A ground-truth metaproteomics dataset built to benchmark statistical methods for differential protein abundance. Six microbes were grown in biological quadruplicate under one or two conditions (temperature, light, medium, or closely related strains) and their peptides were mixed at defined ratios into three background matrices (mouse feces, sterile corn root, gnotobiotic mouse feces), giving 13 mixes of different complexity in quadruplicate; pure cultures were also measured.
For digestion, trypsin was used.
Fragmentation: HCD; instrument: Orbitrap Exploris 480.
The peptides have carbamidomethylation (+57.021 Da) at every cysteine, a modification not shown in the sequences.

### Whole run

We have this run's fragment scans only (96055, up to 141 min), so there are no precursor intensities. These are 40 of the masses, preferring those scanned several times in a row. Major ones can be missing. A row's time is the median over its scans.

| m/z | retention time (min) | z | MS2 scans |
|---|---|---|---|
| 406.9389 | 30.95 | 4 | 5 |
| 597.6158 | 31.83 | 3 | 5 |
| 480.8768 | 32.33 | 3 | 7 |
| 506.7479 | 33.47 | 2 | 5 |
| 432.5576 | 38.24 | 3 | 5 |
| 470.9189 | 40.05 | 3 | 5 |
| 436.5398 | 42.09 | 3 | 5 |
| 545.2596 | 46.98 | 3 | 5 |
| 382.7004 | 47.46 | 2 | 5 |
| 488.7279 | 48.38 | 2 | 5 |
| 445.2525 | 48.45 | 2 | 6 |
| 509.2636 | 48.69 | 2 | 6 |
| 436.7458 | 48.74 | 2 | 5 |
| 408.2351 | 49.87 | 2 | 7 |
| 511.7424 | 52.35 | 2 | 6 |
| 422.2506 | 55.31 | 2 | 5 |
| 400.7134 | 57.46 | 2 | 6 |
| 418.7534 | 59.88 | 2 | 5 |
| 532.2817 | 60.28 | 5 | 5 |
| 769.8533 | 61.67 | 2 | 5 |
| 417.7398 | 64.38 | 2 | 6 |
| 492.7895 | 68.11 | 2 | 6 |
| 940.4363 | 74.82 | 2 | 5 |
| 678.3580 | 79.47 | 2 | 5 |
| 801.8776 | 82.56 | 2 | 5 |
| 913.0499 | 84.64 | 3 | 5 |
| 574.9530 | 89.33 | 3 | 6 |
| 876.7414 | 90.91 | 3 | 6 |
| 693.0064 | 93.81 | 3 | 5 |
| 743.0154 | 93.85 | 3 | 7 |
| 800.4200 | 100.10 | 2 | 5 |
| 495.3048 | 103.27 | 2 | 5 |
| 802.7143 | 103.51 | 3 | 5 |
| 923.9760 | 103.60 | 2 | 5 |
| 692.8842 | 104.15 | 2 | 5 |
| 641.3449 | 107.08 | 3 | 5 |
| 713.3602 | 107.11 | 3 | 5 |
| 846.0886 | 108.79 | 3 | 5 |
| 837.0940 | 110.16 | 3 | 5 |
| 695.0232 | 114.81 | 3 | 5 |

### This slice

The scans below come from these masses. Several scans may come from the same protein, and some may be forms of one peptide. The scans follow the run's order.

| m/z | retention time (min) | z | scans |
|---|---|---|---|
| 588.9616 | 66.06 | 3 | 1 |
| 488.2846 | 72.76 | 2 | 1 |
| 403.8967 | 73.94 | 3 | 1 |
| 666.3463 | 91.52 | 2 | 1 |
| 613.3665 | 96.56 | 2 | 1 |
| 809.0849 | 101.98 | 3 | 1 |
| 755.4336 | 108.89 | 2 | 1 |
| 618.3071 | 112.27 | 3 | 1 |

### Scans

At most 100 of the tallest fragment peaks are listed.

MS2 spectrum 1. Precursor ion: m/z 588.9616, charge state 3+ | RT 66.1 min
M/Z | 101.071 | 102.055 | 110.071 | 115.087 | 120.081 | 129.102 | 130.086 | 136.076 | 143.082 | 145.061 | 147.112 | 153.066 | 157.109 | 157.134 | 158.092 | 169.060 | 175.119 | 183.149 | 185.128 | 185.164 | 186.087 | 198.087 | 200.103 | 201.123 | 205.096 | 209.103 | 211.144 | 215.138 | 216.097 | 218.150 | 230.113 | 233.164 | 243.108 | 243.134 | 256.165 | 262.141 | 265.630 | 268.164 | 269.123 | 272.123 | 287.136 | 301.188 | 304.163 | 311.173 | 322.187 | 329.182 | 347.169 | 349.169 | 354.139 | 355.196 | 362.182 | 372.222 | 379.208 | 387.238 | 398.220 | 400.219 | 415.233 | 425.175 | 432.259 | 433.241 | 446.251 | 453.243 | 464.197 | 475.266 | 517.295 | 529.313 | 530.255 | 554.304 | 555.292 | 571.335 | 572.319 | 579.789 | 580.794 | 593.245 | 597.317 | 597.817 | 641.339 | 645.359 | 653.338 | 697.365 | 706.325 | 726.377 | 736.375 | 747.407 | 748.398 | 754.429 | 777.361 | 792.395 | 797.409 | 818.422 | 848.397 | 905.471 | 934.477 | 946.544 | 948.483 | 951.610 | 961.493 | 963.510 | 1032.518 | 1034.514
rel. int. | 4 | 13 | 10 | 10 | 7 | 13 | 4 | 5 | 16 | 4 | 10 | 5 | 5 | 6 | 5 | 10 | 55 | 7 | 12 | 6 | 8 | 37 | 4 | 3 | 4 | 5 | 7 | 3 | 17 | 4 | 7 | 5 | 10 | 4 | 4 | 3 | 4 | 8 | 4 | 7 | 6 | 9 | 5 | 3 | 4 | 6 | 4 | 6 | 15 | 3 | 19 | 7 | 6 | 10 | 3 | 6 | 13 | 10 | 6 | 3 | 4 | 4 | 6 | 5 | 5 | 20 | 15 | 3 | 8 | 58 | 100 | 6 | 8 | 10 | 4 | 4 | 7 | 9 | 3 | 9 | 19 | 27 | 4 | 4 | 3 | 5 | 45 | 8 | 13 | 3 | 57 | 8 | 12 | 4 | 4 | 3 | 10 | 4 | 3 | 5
Peptide candidates:
  EGGQAQFIHAPVPEER 0.99
Assigned peaks: [(175.119, "y_1 +R"), (304.163, "y_2 +E"), (530.255, "y_4 +PE"), (265.630, "y_4(2+)"), (726.377, "y_6 +PV"), (797.409, "y_7 +A"), (934.477, "y_8 +H"), (597.817, "y_10(2+) +FI"), (697.365, "y_12(2+) +AQ"), (818.422, "y_15(2+) +GGQ"), (157.109, "y_1-H2O"), (158.092, "y_1-NH3"), (287.136, "y_2-NH3"), (653.338, "y_11-NH3(2+)"), (169.060, "b_2-H2O"), (354.139, "b_4-H2O"), (425.175, "b_5-H2O"), (102.055, "a_1"), (216.097, "a_3"), (243.108, "internal GGQ"), (268.164, "internal APV"), (322.187, "internal IHA"), (347.169, "internal AQF"), (398.220, "internal FIH"), (101.071, "Q immonium"), (110.071, "H immonium"), (120.081, "F immonium")]

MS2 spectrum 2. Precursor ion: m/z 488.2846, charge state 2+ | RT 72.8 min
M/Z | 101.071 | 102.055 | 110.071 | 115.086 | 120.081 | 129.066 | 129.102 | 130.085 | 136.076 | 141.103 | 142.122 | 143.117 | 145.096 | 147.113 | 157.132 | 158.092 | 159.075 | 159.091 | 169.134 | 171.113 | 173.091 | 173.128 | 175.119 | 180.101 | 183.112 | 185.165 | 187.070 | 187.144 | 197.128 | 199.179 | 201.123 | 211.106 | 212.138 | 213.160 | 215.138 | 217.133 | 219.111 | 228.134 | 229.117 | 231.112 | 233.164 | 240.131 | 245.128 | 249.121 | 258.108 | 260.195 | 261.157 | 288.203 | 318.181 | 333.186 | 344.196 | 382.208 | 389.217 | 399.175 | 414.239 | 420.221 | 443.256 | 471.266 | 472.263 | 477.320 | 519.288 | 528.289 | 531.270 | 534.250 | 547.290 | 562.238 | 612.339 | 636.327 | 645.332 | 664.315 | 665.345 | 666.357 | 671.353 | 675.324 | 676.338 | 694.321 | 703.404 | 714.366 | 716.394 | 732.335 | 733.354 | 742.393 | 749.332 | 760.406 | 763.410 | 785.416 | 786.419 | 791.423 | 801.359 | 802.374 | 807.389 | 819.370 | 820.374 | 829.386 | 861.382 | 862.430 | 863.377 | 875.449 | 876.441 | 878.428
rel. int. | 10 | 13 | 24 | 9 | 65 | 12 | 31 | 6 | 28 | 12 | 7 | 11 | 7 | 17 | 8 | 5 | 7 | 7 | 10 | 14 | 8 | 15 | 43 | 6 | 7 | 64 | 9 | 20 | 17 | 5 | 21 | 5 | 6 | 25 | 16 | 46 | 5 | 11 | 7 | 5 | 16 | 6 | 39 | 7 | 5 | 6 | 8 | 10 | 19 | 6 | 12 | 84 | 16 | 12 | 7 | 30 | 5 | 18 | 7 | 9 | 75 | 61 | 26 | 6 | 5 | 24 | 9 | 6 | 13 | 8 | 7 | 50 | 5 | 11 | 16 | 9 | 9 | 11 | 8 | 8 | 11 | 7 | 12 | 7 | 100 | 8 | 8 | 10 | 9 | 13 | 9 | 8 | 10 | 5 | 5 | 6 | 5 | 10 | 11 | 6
Peptide candidates:
  IVPFVSTGR 0.99
Assigned peaks: [(175.119, "y_1 +R"), (333.186, "y_3 +TG"), (420.221, "y_4 +S"), (519.288, "y_5 +V"), (666.357, "y_6 +F"), (763.410, "y_7 +P"), (382.208, "y_7(2+)"), (213.160, "b_2 +IV"), (158.092, "y_1-NH3"), (185.165, "a_2"), (344.196, "internal VPF"), (120.081, "F immonium")]
Probably mixed in: HGGFYLGSIGGPAAR (3+, m/z 487.25): b_4 399.175, y_5 471.266, y_6 528.289, b_5 562.238, b_6 675.324

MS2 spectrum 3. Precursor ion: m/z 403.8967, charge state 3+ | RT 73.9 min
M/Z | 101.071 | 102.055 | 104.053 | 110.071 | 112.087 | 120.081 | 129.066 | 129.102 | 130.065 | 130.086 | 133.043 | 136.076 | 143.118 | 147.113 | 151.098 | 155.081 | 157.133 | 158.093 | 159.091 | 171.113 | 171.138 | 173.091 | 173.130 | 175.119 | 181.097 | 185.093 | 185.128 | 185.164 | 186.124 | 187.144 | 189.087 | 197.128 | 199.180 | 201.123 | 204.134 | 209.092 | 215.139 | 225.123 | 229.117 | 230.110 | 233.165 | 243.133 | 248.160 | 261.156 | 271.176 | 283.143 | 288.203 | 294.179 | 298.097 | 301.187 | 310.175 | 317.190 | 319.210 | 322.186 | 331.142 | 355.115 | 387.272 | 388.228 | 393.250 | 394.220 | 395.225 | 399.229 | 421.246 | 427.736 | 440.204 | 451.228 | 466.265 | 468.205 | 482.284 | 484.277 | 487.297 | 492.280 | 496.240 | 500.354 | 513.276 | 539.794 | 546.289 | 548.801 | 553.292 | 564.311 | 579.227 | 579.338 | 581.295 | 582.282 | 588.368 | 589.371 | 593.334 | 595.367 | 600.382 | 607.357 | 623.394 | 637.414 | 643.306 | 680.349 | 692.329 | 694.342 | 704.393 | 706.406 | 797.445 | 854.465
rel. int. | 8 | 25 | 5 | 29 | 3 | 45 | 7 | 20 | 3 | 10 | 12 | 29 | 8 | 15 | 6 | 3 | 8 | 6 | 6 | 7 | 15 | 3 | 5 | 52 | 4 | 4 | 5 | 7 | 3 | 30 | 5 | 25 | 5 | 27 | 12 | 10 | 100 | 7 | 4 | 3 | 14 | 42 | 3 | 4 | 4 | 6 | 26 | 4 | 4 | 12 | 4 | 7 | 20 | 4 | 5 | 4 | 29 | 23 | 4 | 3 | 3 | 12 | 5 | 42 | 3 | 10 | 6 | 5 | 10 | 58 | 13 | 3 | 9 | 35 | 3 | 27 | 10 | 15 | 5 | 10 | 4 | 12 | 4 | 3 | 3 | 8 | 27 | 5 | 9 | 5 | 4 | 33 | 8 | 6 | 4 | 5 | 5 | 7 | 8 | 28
Peptide candidates:
  LELGCHLVLR 0.99
Assigned peaks: [(175.119, "y_1 +R"), (288.203, "y_2 +L"), (387.272, "y_3 +V"), (500.354, "y_4 +L"), (637.414, "y_5 +H"), (319.210, "y_5(2+)"), (797.445, "y_6 +C"), (399.229, "y_6(2+)"), (854.465, "y_7 +G"), (427.736, "y_7(2+)"), (484.277, "y_8(2+) +L"), (548.801, "y_9(2+) +E"), (243.133, "b_2 +LE"), (158.093, "y_1-NH3"), (271.176, "y_2-NH3"), (539.794, "y_9-H2O(2+)"), (225.123, "b_2-H2O"), (395.225, "b_4-H2O"), (215.139, "a_2"), (143.118, "internal LG-CO"), (171.113, "internal LG"), (298.097, "internal CH"), (331.142, "internal LGC"), (355.115, "internal GCH"), (468.205, "internal LGCH"), (102.055, "E immonium"), (110.071, "H immonium"), (112.087, "R-NH3 immonium"), (133.043, "C(cam) immonium")]

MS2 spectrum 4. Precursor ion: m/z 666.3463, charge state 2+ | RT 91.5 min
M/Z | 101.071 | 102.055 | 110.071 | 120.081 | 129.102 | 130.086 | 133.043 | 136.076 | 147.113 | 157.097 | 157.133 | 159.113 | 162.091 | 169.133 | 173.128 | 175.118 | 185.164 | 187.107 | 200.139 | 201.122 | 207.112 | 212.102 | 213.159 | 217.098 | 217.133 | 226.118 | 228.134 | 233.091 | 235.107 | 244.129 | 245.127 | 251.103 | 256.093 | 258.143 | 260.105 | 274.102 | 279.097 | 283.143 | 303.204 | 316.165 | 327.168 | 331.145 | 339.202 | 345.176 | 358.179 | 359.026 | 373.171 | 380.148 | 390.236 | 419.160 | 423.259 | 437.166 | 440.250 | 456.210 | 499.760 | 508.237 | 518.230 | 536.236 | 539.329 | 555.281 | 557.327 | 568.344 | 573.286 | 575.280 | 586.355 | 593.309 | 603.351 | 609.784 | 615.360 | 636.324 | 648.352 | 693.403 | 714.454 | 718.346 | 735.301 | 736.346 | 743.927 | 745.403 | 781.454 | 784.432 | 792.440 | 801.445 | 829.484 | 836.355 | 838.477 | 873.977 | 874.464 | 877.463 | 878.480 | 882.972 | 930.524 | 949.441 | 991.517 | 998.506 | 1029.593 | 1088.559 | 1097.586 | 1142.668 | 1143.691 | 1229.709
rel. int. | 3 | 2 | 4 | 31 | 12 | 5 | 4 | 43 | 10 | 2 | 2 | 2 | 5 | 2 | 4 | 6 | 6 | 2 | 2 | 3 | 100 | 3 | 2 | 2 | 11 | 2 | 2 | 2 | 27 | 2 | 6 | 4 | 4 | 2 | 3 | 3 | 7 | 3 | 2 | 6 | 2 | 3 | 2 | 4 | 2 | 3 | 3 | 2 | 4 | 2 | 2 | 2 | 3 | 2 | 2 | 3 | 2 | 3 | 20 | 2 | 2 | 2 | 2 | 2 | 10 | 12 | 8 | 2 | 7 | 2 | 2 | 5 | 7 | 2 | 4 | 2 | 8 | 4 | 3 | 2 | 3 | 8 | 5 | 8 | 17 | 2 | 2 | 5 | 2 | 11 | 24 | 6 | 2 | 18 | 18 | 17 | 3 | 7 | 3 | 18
Peptide candidates:
  FSVCGIEPGPLR 0.80
Assigned peaks: [(175.118, "y_1 +R"), (539.329, "y_5"), (781.454, "y_7 +IE"), (838.477, "y_8 +G"), (998.506, "y_9 +C"), (499.760, "y_9(2+)"), (235.107, "b_2 +FS"), (217.098, "b_2-H2O"), (316.165, "b_3-H2O"), (207.112, "a_2"), (331.145, "internal CGI"), (102.055, "E immonium"), (120.081, "F immonium"), (133.043, "C(cam) immonium")]
Probably mixed in: SFYDTGVSLVTDKPVSGVK (3+, m/z 667.02): y_1 147.113, y_3 303.204, y_4 390.236, y_6 586.355, y_7 714.454, y_9 930.524, y_10 1029.593, y_11 1142.668, y_12 1229.709

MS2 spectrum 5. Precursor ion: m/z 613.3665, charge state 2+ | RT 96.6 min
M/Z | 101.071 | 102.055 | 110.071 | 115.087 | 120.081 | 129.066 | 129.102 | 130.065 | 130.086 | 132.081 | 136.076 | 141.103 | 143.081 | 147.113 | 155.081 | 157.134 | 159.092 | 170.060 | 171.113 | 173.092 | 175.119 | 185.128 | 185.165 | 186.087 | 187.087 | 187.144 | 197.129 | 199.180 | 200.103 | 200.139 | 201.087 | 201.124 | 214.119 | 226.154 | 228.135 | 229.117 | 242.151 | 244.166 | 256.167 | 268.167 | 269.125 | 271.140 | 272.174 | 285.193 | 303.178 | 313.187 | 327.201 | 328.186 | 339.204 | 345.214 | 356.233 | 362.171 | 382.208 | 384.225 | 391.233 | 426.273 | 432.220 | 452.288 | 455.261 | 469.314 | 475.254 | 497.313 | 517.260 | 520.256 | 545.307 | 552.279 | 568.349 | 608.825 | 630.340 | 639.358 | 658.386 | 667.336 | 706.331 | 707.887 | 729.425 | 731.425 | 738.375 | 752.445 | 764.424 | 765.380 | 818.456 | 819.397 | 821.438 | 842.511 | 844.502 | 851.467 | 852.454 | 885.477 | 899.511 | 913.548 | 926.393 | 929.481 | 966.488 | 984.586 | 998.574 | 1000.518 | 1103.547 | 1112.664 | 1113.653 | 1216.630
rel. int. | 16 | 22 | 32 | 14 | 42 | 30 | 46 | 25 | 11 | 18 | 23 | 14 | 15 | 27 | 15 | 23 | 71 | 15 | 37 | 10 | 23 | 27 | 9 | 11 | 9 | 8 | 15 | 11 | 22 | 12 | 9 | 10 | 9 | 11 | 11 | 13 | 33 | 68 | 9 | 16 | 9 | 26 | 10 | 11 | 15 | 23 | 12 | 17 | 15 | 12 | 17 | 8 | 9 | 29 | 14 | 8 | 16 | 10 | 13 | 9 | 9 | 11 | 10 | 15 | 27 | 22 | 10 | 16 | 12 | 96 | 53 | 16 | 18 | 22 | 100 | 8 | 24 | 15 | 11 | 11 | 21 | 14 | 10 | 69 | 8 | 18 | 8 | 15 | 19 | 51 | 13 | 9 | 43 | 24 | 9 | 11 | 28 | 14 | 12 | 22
Peptide candidates:
  LGAAALALIEQR 0.99
Assigned peaks: [(175.119, "y_1 +R"), (303.178, "y_2 +Q"), (432.220, "y_3 +E"), (545.307, "y_4 +I"), (658.386, "y_5 +L"), (729.425, "y_6 +A"), (842.511, "y_7 +L"), (913.548, "y_8 +A"), (984.586, "y_9 +A"), (171.113, "b_2 +LG"), (242.151, "b_3 +A"), (313.187, "b_4 +A"), (384.225, "b_5 +A"), (497.313, "b_6 +L"), (568.349, "b_7 +A"), (285.193, "a_4"), (469.314, "a_6"), (200.103, "internal GAA"), (214.119, "internal AAA"), (256.167, "internal AAL"), (271.140, "internal GAAA"), (327.201, "internal AAAL"), (101.071, "Q immonium"), (102.055, "E immonium")]
Probably mixed in: LDVFLPAGAAPR (2+, m/z 613.85): b_2 229.117, y_2 272.174, b_3 328.186, b_4 475.254, y_7 639.358, y_8 752.445, y_9 899.511, y_10 998.574

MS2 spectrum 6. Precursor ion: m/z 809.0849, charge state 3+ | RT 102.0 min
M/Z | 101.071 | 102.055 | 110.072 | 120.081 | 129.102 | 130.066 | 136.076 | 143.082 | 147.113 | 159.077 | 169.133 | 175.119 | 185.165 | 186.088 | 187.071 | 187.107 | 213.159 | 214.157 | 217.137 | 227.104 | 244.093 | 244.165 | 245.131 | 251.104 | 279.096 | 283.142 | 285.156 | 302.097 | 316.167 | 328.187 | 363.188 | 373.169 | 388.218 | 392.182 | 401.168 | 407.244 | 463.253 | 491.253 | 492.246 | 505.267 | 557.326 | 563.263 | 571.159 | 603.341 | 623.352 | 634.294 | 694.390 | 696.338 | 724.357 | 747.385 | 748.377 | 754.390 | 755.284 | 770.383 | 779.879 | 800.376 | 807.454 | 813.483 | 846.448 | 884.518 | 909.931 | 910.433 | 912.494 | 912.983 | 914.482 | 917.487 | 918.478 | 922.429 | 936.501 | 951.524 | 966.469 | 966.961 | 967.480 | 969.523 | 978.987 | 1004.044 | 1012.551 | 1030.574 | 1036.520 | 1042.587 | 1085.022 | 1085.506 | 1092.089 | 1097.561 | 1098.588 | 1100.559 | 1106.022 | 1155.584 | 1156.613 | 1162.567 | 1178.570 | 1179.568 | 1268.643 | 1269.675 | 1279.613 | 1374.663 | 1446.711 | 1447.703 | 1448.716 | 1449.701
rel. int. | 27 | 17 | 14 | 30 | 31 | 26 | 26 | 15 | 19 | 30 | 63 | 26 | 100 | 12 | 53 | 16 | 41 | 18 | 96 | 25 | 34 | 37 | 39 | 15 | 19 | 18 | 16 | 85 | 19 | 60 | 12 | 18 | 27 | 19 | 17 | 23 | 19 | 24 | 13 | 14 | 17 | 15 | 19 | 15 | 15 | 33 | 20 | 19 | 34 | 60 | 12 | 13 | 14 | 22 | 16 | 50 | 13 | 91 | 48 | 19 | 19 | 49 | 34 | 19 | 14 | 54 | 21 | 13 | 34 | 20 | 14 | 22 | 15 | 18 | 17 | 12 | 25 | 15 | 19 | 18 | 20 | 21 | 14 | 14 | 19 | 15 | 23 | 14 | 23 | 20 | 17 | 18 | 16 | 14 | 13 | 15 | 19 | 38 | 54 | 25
Peptide candidates:
  DADVSLSTASHALNGTAPLTVEVR at M+1 0.85
Assigned peaks: [(175.119, "y_1 +R"), (603.341, "y_5"), (813.483, "y_7 +PL"), (407.244, "y_7(2+)"), (884.518, "y_8 +A"), (1042.587, "y_10 +GT"), (912.494, "y_18(2+)"), (1012.551, "y_20(2+) +SL"), (187.071, "b_2 +DA"), (302.097, "b_3 +D"), (401.168, "b_4 +V"), (159.077, "a_2"), (373.169, "a_4"), (102.055, "E immonium"), (110.072, "H immonium")]

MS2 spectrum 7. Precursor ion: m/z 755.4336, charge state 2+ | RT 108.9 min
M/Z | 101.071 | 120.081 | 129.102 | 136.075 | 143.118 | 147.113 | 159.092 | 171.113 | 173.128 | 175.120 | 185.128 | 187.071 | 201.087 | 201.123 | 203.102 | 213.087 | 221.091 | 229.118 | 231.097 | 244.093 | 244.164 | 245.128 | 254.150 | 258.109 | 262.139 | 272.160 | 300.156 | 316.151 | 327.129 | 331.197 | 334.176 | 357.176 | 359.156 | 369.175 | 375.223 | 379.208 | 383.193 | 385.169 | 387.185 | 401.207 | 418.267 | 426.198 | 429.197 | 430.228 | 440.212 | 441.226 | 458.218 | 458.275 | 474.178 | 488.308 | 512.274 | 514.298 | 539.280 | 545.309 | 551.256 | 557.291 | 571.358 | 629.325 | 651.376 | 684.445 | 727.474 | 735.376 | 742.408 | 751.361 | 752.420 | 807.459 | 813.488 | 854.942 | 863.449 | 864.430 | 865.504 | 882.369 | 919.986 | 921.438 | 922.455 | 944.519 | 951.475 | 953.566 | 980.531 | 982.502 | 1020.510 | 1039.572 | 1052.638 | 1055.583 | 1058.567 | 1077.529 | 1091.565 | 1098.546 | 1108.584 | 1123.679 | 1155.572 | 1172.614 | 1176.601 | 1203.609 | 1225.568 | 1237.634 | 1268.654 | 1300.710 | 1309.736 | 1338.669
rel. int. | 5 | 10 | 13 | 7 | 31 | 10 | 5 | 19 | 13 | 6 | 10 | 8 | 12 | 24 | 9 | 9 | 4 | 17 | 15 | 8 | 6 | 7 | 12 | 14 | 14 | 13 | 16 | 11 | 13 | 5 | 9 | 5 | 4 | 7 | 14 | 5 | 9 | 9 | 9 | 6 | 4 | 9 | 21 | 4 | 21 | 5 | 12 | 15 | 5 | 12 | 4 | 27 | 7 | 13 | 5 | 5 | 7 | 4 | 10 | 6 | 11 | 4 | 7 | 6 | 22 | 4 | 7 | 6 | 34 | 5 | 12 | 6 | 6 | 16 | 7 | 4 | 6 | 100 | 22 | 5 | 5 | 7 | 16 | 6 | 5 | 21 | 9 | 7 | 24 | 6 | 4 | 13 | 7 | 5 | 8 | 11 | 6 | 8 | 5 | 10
Peptide candidates:
  SIDAAVPEPLVSALK 0.99
Assigned peaks: [(147.113, "y_1 +K"), (418.267, "y_4 +SAL"), (727.474, "y_7 +PLV"), (953.566, "y_9 +PE"), (1052.638, "y_10 +V"), (1123.679, "y_11 +A"), (1309.736, "y_13 +DA"), (201.123, "b_2 +SI"), (316.151, "b_3 +D"), (387.185, "b_4 +A"), (458.218, "b_5 +A"), (557.291, "b_6 +V"), (129.102, "y_1-H2O"), (369.175, "b_4-H2O"), (440.212, "b_5-H2O"), (539.280, "b_6-H2O"), (173.128, "a_2"), (430.228, "a_5"), (258.109, "internal DAA"), (300.156, "internal IDA"), (357.176, "internal DAAV")]
Probably mixed in: GLTEQDITYLLDK (2+, m/z 754.89): b_2 171.113, y_2 262.139, b_3 272.160, y_3 375.223, y_4 488.308, y_6 752.420, y_7 865.504, y_8 980.531, y_9 1108.584, y_10 1237.634, y_11 1338.669

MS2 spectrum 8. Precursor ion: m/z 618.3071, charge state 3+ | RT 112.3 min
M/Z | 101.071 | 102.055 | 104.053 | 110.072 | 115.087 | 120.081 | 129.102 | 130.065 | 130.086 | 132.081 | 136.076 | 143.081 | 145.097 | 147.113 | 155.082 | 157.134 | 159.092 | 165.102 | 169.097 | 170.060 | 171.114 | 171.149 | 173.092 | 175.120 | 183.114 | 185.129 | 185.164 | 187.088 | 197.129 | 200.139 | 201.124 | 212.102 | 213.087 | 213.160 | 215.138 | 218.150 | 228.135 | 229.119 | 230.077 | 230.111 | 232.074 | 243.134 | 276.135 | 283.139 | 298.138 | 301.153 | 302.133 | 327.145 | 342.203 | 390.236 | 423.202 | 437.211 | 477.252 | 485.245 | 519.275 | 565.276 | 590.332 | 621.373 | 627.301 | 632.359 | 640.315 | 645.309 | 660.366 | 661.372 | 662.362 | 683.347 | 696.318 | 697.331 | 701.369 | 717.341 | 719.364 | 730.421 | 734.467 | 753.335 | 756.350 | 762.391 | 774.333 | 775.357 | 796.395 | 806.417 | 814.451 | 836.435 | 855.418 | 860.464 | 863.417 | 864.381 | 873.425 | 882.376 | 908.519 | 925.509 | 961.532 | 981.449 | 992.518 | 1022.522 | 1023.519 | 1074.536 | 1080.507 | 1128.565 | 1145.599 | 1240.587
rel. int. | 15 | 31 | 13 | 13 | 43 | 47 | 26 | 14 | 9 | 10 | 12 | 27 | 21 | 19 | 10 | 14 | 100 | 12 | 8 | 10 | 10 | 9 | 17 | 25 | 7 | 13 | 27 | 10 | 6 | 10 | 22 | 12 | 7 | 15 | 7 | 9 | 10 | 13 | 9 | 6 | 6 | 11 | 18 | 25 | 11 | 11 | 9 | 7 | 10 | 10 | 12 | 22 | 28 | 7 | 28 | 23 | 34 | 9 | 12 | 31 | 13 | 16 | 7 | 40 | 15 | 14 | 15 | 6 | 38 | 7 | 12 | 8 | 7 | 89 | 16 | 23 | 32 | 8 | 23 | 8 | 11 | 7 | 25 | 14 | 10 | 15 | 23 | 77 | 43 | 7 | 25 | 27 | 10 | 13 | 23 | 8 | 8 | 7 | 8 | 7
Peptide candidates:
  GATAVFCAADNLALGCLK at M+1 0.90
Assigned peaks: [(147.113, "y_1 +K"), (477.252, "y_4 +GCL"), (590.332, "y_5 +L"), (661.372, "y_6 +A"), (1145.599, "y_11"), (230.111, "b_3 +GAT"), (301.153, "b_4 +A"), (129.102, "y_1-H2O"), (130.086, "y_1-NH3"), (1128.565, "y_11-NH3"), (212.102, "b_3-H2O"), (283.139, "b_4-H2O"), (101.071, "a_2"), (120.081, "F immonium")]

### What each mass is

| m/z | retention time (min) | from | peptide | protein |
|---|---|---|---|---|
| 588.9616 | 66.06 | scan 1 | EGGQAQFIHAPVPEER | AraC family transcriptional regulator (Q1MCY2) |
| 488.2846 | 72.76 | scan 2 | IVPFVSTGR | LacI family HTH-type transcriptional regulator (Q1M3C2) |
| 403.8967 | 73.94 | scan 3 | LELGCHLVLR | LacI family HTH-type transcriptional regulator (Q1M3C2) |
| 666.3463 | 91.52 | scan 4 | FSVCGIEPGPLR (uncertain) | AraC family transcriptional regulator (Q1MCY2), if the peptide is right |
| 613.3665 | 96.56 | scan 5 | LGAAALALIEQR | LacI family HTH-type transcriptional regulator (Q1M3C2) |
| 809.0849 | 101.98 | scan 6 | DADVSLSTASHALNGTAPLTVEVR at M+1 | LacI family HTH-type transcriptional regulator (Q1M3C2) |
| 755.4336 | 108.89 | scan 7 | SIDAAVPEPLVSALK | AraC family transcriptional regulator (Q1MCY2) |
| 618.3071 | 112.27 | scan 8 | GATAVFCAADNLALGCLK at M+1 | LacI family HTH-type transcriptional regulator (Q1M3C2) |

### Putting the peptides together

- Scans 1 and 7: 2 peptides of AraC family transcriptional regulator (RL3709, Q1MCY2, Rhizobium johnstonii). These scans cover residues 88-102 and 203-218 of its 326 residues. Scan 4 may belong here too.
- Scans 2, 3, 5, 6 and 8: 5 peptides of LacI family HTH-type transcriptional regulator (pRL120694, Q1M3C2, Rhizobium johnstonii). These scans cover residues 37-60, 124-132, 271-288, 329-340 and 353-362 of its 370 residues.